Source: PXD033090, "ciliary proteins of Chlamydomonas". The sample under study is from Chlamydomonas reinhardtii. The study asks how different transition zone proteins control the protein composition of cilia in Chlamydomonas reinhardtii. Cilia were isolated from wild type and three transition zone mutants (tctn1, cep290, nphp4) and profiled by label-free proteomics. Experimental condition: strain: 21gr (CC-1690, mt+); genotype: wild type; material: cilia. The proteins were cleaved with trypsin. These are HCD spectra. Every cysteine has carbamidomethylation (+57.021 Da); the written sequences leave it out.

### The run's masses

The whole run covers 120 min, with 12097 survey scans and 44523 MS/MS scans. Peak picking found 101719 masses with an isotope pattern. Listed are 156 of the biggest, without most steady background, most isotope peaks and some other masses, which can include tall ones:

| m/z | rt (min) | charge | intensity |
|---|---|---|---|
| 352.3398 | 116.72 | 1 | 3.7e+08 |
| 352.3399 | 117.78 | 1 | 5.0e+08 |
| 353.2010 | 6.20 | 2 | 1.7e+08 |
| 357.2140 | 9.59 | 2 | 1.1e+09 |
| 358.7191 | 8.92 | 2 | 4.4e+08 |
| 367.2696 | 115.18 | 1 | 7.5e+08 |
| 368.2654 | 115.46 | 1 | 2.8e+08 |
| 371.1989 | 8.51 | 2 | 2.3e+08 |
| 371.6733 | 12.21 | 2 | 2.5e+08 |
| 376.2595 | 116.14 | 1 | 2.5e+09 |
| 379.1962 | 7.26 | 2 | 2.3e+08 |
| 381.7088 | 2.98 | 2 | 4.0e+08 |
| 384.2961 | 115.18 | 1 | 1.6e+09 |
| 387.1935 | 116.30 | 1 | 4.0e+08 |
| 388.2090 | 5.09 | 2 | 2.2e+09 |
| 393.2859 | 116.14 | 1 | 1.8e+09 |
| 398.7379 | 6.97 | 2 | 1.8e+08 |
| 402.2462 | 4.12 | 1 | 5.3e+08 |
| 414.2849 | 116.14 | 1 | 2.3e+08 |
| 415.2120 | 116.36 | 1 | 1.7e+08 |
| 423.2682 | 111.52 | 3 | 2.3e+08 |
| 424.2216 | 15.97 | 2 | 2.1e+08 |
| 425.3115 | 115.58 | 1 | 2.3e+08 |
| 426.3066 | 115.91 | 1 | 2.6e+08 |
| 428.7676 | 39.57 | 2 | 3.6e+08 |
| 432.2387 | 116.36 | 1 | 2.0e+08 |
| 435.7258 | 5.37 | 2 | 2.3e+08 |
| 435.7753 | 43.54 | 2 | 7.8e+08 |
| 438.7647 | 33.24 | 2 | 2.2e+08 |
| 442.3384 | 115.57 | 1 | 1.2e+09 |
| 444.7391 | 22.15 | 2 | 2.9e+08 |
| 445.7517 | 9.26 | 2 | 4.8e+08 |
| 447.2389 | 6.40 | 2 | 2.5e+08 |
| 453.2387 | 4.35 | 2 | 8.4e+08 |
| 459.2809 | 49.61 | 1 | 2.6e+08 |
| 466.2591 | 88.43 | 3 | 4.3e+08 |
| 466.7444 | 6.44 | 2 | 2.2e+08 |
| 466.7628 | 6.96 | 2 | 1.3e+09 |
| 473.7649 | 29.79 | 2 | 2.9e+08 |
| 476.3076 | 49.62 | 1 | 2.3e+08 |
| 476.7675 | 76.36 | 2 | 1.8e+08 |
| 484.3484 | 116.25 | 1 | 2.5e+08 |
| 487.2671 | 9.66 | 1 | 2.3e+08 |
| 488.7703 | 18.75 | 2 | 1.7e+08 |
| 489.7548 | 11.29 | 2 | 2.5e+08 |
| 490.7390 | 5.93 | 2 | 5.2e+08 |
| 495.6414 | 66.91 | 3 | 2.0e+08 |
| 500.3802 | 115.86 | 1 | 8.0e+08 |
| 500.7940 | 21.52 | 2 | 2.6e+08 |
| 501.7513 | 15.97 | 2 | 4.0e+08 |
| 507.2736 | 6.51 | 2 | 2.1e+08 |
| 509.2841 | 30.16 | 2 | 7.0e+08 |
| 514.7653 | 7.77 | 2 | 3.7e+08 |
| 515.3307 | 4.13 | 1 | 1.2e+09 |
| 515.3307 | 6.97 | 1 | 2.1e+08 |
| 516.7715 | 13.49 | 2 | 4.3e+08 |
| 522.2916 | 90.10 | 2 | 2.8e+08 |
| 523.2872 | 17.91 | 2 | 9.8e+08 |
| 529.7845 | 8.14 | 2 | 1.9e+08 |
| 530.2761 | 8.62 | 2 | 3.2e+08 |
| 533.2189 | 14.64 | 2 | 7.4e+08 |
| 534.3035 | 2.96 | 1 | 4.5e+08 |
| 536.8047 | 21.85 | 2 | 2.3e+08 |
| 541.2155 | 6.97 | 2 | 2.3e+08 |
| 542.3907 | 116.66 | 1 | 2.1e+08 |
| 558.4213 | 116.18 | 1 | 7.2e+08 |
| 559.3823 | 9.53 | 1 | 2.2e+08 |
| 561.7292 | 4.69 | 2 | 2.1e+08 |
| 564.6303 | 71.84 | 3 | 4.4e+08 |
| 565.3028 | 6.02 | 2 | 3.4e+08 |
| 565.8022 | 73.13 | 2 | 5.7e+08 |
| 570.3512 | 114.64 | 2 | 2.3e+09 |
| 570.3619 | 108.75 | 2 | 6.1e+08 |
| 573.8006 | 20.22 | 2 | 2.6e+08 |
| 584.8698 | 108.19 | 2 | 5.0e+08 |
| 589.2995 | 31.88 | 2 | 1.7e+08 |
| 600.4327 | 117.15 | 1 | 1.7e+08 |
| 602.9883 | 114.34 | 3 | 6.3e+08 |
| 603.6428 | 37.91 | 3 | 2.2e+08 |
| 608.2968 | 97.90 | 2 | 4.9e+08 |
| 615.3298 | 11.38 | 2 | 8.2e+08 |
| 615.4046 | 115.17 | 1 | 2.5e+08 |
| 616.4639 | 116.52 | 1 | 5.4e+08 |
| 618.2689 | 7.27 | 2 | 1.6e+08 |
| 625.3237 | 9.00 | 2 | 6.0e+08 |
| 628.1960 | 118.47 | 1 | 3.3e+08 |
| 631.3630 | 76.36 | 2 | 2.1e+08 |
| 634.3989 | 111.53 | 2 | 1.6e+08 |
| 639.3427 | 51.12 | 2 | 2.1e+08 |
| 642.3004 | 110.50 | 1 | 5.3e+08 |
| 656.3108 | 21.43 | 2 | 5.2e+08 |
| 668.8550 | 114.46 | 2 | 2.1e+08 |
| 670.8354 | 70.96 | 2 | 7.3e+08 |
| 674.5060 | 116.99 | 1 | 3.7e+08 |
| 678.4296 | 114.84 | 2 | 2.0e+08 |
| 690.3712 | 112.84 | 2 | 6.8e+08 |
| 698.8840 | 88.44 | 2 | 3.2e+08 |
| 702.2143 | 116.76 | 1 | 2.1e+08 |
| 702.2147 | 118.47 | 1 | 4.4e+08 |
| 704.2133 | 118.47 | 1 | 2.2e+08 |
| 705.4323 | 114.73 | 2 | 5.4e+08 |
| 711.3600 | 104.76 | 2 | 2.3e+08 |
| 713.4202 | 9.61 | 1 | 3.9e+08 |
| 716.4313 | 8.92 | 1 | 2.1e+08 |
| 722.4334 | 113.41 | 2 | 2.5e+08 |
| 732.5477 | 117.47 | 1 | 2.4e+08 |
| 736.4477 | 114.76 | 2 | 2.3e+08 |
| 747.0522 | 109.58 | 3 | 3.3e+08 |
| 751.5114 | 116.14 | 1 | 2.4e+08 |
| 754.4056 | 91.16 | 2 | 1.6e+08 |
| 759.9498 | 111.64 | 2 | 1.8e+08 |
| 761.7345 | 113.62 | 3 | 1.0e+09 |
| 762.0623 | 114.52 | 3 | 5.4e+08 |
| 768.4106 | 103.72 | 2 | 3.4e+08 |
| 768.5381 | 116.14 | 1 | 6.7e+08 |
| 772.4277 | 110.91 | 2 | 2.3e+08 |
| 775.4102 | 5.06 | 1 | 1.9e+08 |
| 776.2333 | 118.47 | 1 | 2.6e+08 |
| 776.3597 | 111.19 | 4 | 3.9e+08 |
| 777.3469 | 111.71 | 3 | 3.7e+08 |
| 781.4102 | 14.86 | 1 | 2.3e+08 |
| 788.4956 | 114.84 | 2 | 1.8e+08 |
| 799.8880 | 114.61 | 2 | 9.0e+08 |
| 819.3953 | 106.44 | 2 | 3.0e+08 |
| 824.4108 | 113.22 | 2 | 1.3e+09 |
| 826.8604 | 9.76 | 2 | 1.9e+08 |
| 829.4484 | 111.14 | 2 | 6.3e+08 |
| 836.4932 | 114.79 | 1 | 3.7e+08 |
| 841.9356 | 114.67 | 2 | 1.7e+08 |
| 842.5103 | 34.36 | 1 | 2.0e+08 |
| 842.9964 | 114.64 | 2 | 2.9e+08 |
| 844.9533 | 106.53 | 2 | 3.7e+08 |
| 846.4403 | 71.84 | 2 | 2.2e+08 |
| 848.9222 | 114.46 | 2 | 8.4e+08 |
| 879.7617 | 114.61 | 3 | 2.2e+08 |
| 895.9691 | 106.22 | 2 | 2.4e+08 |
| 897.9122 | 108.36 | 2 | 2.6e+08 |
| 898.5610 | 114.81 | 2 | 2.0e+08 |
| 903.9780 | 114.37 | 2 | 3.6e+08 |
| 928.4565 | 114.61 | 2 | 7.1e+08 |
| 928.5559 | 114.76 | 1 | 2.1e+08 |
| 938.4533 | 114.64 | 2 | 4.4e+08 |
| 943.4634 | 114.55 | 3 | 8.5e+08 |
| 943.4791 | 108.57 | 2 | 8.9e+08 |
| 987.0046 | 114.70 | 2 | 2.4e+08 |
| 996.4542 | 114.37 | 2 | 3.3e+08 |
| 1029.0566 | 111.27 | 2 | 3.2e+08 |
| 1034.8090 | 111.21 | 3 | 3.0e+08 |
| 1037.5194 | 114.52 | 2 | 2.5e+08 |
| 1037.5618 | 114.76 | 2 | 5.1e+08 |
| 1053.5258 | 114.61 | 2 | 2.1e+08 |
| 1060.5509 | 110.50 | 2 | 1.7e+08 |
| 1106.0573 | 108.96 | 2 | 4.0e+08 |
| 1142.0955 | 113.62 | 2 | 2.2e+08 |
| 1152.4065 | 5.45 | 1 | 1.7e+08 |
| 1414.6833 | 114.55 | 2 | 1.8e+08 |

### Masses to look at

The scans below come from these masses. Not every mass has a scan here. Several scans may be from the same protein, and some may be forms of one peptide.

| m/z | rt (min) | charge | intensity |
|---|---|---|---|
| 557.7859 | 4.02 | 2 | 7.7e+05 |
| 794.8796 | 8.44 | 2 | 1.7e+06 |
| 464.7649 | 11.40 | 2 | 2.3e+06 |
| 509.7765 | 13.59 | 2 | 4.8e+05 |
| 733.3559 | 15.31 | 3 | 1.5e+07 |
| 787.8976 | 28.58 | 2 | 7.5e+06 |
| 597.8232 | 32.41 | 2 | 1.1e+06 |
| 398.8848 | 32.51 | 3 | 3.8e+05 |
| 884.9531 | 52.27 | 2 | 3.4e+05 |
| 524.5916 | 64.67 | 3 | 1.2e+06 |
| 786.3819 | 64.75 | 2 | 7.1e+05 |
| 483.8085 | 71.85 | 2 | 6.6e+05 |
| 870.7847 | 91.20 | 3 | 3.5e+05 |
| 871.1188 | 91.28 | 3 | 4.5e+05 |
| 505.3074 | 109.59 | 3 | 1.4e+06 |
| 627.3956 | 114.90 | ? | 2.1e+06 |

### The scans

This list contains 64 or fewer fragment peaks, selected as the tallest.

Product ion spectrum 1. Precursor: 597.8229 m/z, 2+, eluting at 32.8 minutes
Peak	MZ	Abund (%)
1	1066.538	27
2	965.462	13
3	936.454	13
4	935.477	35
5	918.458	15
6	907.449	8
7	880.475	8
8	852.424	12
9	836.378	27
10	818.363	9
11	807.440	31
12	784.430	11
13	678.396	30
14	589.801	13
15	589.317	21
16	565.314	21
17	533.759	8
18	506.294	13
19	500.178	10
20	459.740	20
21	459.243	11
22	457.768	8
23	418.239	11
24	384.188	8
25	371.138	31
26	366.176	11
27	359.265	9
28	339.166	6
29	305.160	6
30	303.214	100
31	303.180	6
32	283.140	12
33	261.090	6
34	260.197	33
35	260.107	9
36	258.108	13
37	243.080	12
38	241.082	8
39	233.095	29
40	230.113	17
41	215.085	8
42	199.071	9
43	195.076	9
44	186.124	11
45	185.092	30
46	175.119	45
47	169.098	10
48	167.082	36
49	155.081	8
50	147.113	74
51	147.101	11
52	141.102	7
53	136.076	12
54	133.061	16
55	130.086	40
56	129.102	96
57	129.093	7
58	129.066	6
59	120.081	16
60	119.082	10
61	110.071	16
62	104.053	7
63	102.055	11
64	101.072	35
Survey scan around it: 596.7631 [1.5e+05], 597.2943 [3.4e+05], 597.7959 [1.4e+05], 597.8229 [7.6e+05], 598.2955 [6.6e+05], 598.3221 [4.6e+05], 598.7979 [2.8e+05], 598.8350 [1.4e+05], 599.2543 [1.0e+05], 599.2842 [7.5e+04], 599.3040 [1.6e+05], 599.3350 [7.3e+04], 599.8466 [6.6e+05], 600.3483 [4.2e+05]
Peptide: KGEGTFSEVLK [99%]
Annotation: 102.055 is imm(E), 120.081 is imm(F), 129.102 is y1-H2O, 130.086 is y1-NH3, 147.113 is y1, 169.098 is b2-NH3, 186.124 is b2, 260.197 is y2, 359.265 is y3, 818.363 is b8-H2O, 836.378 is b8, 880.475 is y8, 1066.538 is y10

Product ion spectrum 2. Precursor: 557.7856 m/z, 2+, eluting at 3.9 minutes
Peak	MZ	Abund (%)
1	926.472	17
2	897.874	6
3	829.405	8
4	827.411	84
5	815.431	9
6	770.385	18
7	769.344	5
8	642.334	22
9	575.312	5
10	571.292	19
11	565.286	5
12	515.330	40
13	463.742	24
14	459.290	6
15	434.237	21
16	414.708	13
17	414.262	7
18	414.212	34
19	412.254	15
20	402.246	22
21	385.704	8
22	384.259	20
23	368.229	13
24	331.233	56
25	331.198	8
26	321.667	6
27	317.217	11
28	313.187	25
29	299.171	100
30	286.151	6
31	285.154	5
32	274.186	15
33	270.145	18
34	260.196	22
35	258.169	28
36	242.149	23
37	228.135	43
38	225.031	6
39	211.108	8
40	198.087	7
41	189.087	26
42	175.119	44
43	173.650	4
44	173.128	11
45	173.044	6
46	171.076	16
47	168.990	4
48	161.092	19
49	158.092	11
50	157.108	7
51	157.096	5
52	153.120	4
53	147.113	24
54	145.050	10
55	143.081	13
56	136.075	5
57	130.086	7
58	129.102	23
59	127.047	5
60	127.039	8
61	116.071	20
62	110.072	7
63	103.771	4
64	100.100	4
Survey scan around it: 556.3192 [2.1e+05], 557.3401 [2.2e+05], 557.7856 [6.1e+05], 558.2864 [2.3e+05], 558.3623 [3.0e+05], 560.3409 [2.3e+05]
Peptide: STVGGAAHASTR [99%]
Annotation: 110.072 is imm(H), 157.108 is y1-H2O, 158.092 is y1-NH3, 161.092 is a2, 171.076 is b2-H2O, 175.119 is y1, 189.087 is b2, 270.145 is b3-H2O, 285.154 is internal-VGGA, 321.667 is y6++, 385.704 is y8++, 414.212 is y9++, 434.237 is y4, 463.742 is y10++, 571.292 is y5, 642.334 is y6, 770.385 is y8, 827.411 is y9, 926.472 is y10

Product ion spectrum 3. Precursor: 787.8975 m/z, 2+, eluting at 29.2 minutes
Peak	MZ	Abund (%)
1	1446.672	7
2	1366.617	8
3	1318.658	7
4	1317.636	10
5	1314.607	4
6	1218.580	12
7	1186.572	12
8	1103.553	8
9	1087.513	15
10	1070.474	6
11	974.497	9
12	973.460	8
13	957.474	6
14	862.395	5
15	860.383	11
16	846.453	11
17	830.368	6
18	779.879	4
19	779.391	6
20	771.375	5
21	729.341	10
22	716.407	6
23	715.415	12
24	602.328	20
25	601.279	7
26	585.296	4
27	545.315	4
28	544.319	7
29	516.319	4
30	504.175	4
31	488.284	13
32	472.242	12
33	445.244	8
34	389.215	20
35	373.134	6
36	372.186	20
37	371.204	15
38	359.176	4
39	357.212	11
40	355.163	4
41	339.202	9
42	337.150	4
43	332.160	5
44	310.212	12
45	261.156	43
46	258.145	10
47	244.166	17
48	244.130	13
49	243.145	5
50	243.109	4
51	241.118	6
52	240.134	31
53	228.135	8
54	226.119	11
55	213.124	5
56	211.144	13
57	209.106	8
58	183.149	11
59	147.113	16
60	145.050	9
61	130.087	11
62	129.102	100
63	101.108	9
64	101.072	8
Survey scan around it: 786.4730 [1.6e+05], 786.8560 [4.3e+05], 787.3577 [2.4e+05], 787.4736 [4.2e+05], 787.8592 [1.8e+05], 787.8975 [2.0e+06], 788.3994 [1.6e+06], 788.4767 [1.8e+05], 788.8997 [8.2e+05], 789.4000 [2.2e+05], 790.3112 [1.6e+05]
Peptide: KRSAHMDFNFPPK [60%]; else anything else [40%]
Annotation: 101.108 is a1, 129.102 is y1-H2O, 130.087 is y1-NH3, 147.113 is y1, 244.166 is y2, 488.284 is y4, 585.296 is y5-NH3, 602.328 is y5, 779.391 is p-NH3++, 973.460 is b8, 1070.474 is b9-NH3, 1087.513 is b9, 1314.607 is b11-NH3, 1446.672 is y12

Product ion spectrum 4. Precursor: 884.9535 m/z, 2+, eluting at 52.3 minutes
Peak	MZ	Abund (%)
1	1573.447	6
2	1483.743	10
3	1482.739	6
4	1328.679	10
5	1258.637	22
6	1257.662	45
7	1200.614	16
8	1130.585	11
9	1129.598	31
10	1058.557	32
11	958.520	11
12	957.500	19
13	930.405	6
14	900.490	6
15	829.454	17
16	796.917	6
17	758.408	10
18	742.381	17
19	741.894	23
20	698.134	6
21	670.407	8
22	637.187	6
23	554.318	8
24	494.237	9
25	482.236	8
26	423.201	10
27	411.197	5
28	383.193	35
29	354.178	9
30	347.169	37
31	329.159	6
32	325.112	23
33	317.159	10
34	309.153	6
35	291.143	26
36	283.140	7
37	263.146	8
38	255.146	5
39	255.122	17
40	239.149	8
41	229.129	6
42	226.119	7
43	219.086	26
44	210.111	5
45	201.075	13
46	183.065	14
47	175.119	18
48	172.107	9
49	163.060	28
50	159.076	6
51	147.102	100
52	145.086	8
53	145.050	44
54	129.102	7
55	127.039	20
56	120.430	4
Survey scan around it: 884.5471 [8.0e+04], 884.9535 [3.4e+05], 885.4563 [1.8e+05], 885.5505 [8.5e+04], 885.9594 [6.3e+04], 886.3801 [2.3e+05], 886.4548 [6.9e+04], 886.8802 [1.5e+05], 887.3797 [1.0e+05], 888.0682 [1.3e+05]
Peptide: SAAGPGAGAATGAASSAAGPLR [99%]
Annotation: 159.076 is b2, 175.119 is y1, 226.119 is internal-AGP, 283.140 is internal-AGPG, 354.178 is internal-PGAGA, 423.201 is b6-H2O, 494.237 is b7-H2O, 741.894 is y18++, 758.408 is y8, 796.917 is y20-H2O++, 829.454 is y9, 900.490 is y10, 957.500 is y11, 1058.557 is y12, 1129.598 is y13, 1200.614 is y14, 1257.662 is y15, 1328.679 is y16, 1482.739 is y18, 1483.743 is y18 13C

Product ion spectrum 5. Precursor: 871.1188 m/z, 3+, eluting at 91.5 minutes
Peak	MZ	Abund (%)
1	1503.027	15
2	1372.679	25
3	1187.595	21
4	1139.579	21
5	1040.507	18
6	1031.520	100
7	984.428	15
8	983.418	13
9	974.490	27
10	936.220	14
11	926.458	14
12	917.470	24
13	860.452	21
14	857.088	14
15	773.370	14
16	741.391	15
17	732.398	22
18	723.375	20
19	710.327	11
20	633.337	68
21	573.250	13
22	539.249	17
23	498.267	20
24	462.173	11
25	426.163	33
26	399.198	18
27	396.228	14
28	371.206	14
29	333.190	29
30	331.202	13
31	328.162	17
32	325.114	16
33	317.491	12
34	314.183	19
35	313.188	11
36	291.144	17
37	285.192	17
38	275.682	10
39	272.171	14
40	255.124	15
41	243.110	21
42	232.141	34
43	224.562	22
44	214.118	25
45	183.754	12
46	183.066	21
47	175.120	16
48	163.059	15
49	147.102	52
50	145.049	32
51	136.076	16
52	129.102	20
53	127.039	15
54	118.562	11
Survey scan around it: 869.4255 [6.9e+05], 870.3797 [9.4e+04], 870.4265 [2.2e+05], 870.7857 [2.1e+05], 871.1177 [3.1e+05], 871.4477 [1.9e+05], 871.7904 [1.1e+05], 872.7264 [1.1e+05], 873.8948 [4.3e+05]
Peptide: AAAVGGAGSVAGGGGVVGGAGVGGGGAVGSGTVGR isolated at M+1 [99%]
Annotation: 175.120 is y1, 214.118 is b3, 232.141 is y2, 243.110 is internal-GGAG, 285.192 is a4, 313.188 is b4, 314.183 is y3-NH3, 331.202 is y3, 498.267 is b7, 633.337 is y7, 723.375 is b10-H2O, 732.398 is y8, 741.391 is b10, 860.452 is y10, 917.470 is y11, 926.458 is b13, 974.490 is y12, 1031.520 is y13, 1040.507 is b15, 1139.579 is b16, 1187.595 is y15, 1372.679 is y18

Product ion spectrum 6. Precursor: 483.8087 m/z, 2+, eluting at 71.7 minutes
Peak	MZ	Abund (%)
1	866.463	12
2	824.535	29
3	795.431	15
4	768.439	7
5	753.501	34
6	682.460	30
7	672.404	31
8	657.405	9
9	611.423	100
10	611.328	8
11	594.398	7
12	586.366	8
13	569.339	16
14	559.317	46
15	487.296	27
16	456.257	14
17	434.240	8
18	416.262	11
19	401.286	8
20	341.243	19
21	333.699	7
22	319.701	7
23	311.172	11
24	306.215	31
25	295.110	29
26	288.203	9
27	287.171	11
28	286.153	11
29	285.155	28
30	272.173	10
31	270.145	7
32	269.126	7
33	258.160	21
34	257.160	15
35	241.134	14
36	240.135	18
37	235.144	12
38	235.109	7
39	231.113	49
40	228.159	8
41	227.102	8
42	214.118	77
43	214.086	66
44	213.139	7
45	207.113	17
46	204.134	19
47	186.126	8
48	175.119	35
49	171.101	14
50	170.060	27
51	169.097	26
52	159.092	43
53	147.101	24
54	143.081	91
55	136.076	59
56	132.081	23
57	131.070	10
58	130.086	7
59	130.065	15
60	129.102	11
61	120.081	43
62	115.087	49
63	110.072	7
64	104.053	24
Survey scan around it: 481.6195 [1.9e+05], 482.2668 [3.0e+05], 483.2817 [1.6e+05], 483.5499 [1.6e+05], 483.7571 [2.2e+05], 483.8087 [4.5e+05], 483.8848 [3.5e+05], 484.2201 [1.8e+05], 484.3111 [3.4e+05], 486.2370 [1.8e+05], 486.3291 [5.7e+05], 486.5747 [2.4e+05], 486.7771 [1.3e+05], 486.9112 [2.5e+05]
Peptide: AAAAAPLLLR [99%]
Annotation: 115.087 is a2, 143.081 is b2, 175.119 is y1, 186.126 is a3, 214.118 is b3, 240.135 is internal-AAP, 257.160 is a4, 285.155 is b4, 288.203 is y2, 306.215 is y5++, 311.172 is internal-AAAP, 401.286 is y3, 594.398 is y5-NH3, 611.423 is y5, 682.460 is y6, 753.501 is y7, 824.535 is y8

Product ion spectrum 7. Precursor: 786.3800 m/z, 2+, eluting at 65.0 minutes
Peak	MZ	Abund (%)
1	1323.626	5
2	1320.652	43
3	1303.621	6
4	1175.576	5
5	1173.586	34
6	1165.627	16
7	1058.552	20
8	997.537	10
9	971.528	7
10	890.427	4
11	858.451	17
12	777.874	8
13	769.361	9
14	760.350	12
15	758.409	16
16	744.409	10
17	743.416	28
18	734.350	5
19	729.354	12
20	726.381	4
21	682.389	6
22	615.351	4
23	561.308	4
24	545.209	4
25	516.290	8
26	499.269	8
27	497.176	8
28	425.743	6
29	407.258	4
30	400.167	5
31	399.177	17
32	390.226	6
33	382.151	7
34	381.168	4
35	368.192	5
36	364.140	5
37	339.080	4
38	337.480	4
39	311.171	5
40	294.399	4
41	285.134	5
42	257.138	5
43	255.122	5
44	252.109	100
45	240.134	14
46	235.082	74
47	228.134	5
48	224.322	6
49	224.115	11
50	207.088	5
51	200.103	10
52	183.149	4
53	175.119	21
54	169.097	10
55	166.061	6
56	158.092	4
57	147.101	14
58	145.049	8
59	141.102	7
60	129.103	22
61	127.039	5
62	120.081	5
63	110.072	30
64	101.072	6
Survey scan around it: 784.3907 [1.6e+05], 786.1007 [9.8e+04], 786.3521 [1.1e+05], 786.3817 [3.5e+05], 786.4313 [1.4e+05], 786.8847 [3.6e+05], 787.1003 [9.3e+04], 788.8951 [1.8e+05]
Peptide: NHFDSLDQVNNLR [99%]
Annotation: 101.072 is imm(Q), 110.072 is imm(H), 120.081 is imm(F), 158.092 is y1-NH3, 175.119 is y1, 224.115 is a2, 228.134 is internal-QV, 235.082 is b2-NH3, 252.109 is b2, 257.138 is internal-HF-CO, 285.134 is internal-HF, 381.168 is b3-H2O, 382.151 is b3-NH3, 399.177 is b3, 497.176 is b4-NH3, 516.290 is y4, 615.351 is y5, 726.381 is y6-NH3, 729.354 is y12++, 743.416 is y6, 777.874 is p-NH3++, 858.451 is y7, 971.528 is y8, 1058.552 is y9, 1173.586 is y10, 1303.621 is y11-NH3, 1320.652 is y11

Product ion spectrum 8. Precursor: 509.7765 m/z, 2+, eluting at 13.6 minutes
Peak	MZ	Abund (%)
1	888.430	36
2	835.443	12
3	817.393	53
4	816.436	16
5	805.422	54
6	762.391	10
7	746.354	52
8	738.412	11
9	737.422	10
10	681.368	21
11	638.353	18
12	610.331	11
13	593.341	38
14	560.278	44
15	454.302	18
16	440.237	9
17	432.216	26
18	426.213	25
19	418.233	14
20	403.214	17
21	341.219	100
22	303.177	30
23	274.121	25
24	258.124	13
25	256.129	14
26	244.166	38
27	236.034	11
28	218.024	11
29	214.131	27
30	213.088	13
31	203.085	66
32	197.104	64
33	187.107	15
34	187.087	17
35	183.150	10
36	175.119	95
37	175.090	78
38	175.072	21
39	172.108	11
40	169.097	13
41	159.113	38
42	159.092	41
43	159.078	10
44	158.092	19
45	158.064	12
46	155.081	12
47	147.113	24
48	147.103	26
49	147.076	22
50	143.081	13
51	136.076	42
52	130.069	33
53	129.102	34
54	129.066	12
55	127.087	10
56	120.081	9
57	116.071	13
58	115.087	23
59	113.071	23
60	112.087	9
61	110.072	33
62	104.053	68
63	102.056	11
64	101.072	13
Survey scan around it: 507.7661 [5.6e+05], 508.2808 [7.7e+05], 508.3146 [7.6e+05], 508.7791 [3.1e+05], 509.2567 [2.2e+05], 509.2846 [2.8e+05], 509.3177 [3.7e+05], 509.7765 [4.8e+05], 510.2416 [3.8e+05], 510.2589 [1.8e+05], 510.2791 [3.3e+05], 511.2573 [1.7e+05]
Peptide: GRPDLAAYR [99%]
Annotation: 112.087 is imm(R-NH3), 136.076 is imm(Y), 158.092 is y1-NH3, 175.119 is y1, 197.104 is b2-NH3, 214.131 is b2, 403.214 is y7++, 426.213 is b4, 593.341 is y5, 610.331 is b6, 681.368 is b7, 805.422 is y7
Likely co-fragmented peptide: MAAWQEQR [z=2] - 203.085 is b2, 274.121 is b3, 303.177 is y2, 560.278 is y4, 746.354 is y5, 817.393 is y6, 888.430 is y7

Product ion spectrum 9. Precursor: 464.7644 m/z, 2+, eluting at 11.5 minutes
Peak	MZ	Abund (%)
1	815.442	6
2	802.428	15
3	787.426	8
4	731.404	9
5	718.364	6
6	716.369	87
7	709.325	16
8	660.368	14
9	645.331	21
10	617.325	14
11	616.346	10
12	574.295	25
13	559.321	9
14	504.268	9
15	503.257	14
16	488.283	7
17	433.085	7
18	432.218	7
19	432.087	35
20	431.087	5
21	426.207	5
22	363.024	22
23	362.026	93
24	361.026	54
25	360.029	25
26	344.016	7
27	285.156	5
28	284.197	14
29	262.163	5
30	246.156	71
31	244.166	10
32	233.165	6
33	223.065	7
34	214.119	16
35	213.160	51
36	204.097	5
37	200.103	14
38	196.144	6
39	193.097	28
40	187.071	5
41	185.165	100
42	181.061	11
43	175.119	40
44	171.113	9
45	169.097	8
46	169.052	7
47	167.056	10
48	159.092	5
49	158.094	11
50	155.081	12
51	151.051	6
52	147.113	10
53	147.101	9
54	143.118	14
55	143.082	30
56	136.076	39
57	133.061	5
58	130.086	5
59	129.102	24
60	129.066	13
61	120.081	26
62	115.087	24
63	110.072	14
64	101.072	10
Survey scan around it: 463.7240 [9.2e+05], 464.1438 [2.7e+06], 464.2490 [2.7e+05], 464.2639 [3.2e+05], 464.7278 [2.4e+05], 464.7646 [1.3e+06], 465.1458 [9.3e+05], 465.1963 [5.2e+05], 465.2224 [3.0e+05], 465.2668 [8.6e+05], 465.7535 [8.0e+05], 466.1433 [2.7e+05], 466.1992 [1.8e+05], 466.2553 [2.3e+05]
Peptide: LVAAAAADAR [99%]
Annotation: 158.094 is y1-NH3, 175.119 is y1, 185.165 is a2, 213.160 is b2, 214.119 is internal-AAA, 246.156 is y2, 284.197 is b3, 285.156 is internal-AAAA, 432.218 is y4, 503.257 is y5, 574.295 is y6, 645.331 is y7, 716.369 is y8, 815.442 is y9

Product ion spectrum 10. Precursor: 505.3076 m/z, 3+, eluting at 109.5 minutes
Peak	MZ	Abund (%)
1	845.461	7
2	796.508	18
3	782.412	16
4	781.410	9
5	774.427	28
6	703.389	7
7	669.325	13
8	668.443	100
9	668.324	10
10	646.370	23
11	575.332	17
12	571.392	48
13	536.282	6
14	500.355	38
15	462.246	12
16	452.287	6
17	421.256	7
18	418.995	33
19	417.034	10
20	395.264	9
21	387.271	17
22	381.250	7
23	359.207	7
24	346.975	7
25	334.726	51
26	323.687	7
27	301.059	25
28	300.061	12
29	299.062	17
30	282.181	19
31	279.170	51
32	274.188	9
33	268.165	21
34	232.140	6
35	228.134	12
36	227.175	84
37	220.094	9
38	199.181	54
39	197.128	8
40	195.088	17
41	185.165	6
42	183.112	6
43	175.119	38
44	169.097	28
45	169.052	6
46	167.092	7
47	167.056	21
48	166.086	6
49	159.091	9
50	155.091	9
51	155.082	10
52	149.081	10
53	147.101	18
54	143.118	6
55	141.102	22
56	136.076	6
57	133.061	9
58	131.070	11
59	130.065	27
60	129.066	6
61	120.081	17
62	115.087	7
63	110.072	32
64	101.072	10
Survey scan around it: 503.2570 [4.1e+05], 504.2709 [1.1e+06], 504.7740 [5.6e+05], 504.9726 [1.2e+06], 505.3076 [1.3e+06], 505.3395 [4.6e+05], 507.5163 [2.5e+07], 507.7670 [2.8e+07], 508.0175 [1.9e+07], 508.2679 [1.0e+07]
Peptide: GHPGLLAAGAPALLVR isolated at M+1 [99%]
Annotation: 101.072 is internal-AG-CO, 110.072 is imm(H), 129.066 is internal-AG, 141.102 is internal-AP-CO, 155.082 is internal-PG, 167.092 is a2, 169.097 is internal-AP, 175.119 is y1, 195.088 is b2, 199.181 is internal-LL-CO, 227.175 is internal-LL, 268.165 is internal-PGL, 274.188 is y2, 282.181 is internal-PAL, 323.687 is b7++, 334.726 is y6++, 359.207 is b8++, 381.250 is internal-PGLL, 387.271 is y3, 395.264 is internal-PALL, 452.287 is internal-PGLLA, 462.246 is b5, 500.355 is y4, 571.392 is y5, 575.332 is b6, 646.370 is b7, 668.443 is y6, 774.427 is b9, 796.508 is y8, 845.461 is b10

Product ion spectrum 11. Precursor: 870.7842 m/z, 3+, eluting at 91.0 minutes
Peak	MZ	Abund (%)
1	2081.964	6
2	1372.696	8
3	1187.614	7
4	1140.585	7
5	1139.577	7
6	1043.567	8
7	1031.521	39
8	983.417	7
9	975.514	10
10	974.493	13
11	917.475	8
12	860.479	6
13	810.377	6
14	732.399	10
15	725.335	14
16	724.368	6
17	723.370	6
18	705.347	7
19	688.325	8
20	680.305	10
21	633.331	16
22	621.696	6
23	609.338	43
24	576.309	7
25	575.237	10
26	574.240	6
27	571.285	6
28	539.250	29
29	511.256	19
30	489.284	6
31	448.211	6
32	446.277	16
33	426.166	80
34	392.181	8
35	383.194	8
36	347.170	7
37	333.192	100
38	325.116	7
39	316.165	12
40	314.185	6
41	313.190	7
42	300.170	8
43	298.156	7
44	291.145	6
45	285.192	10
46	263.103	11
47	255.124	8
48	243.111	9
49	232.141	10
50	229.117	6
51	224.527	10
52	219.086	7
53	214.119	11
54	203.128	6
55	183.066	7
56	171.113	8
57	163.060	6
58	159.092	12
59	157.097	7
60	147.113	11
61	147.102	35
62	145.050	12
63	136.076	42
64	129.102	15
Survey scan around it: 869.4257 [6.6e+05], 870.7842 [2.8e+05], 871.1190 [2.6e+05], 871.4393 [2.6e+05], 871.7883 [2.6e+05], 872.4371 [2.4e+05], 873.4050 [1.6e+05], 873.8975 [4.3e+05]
Peptide: AAAVGGAGSVAGGGGVVGGAGVGGGGAVGSGTVGR [90%]
Annotation: 214.119 is b3, 232.141 is y2, 285.192 is a4, 313.190 is b4, 314.185 is y3-NH3, 576.309 is y6, 633.331 is y7, 732.399 is y8, 917.475 is y11, 974.493 is y12, 1031.521 is y13, 1139.577 is b16, 1140.585 is y31-H2O++, 1187.614 is y15, 1372.696 is y18

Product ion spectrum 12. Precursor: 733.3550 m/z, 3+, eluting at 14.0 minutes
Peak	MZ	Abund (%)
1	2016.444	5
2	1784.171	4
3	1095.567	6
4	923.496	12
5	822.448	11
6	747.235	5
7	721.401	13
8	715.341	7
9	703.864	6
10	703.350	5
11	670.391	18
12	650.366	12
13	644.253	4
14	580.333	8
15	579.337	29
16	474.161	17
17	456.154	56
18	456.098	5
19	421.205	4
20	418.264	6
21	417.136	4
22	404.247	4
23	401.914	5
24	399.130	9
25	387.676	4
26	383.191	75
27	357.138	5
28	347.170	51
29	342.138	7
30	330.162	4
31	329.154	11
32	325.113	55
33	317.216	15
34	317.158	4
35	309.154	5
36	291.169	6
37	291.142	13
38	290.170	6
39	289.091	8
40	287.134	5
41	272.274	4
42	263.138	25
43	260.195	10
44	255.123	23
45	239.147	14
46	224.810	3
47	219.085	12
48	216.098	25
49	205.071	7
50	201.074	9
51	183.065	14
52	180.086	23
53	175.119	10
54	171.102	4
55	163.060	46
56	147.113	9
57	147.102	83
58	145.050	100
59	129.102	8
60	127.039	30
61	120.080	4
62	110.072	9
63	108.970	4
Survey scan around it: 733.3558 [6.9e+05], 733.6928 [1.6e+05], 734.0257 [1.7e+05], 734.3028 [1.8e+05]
Peptide: TNASGQNSASGGATATTAAPGHLR [90%]
Annotation: 110.072 is imm(H), 175.119 is y1, 216.098 is b2, 287.134 is b3, 290.170 is y5++, 357.138 is b4-NH3, 579.337 is y5, 650.366 is y6, 721.401 is y7, 822.448 is y8, 923.496 is y9

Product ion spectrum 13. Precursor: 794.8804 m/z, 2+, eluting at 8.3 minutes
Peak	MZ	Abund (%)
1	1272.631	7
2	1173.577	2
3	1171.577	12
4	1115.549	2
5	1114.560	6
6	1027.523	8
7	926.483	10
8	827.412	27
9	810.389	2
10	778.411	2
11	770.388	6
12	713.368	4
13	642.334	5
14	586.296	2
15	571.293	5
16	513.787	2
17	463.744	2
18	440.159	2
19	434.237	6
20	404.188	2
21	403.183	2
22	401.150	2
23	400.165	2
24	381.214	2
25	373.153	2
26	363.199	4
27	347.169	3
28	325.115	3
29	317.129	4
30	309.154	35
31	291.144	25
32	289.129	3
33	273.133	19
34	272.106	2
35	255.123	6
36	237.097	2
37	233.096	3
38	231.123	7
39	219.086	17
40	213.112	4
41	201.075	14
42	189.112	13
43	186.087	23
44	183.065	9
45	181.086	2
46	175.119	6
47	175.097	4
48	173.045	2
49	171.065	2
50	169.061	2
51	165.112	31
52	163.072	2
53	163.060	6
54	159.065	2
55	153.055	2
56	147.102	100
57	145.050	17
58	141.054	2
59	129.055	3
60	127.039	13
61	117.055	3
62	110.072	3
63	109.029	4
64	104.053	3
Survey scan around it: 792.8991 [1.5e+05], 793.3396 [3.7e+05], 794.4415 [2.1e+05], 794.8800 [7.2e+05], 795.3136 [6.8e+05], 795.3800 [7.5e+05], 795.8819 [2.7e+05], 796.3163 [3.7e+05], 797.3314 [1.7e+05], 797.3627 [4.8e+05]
Compared with scan 2, this peptide measures about 474.19 Da heavier. Shared peaks include scan 2's y1, y4, y5, y6, y8, y9, y10 and y10++.
Peptide: ANMTGSTVGGAAHASTR [99%]
Annotation: 104.053 is imm(M), 110.072 is imm(H), 169.061 is b2-NH3, 175.119 is y1, 186.087 is b2, 289.129 is a3, 317.129 is b3, 363.199 is y3, 400.165 is b4-H2O, 401.150 is b4-NH3, 434.237 is y4, 463.744 is y10++, 571.293 is y5, 586.296 is y13++, 642.334 is y6, 713.368 is y7, 770.388 is y8, 810.389 is y9-NH3, 827.412 is y9, 926.483 is y10, 1027.523 is y11, 1114.560 is y12, 1171.577 is y13, 1272.631 is y14

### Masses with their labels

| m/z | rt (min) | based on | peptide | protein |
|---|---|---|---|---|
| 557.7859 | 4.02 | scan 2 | STVGGAAHASTR | LF4 |
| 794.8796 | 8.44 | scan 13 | ANMTGSTVGGAAHASTR | LF4 |
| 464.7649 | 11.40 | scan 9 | LVAAAAADAR | Uncharacterized protein (A0A2K3DZM3) |
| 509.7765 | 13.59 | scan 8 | GRPDLAAYR | Uncharacterized protein (A0A2K3DZM3) |
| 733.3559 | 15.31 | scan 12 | TNASGQNSASGGATATTAAPGHLR | Uncharacterized protein (A0A2K3DZM3) |
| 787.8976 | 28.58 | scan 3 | KRSAHMDFNFPPK (uncertain) | LF4, if the peptide is right |
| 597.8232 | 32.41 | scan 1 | KGEGTFSEVLK | LF4 |
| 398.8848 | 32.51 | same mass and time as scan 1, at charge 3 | KGEGTFSEVLK | LF4 |
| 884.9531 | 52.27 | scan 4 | SAAGPGAGAATGAASSAAGPLR | Uncharacterized protein (A0A2K3DZM3) |
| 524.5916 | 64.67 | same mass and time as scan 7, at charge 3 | NHFDSLDQVNNLR | LF4 |
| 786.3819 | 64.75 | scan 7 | NHFDSLDQVNNLR | LF4 |
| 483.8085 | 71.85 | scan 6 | AAAAAPLLLR | Uncharacterized protein (A0A2K3DZM3) |
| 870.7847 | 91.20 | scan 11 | AAAVGGAGSVAGGGGVVGGAGVGGGGAVGSGTVGR | LF4 |
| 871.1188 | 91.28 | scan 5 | AAAVGGAGSVAGGGGVVGGAGVGGGGAVGSGTVGR isolated at M+1 | LF4 |
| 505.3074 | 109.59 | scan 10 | GHPGLLAAGAPALLVR isolated at M+1 | Uncharacterized protein (A0A2K3DZM3) |
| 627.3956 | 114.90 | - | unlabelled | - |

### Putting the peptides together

- Scans 1, 2, 5, 7, 11 and 13: 5 peptides of Long flagella protein LF4 (LF4, Q7X678). These scans cover residues 10-20, 37-49, 429-445 and 486-520 of its 612 residues. Scan 3 may belong here too.
- Scans 4, 6, 8, 9, 10 and 12: 6 peptides of Uncharacterized protein (CHLRE_03g202001v5, A0A2K3DZM3). These scans cover residues 583-591, 771-792, 809-824, 887-896, 1128-1151 and 1877-1886 of its 2754 residues.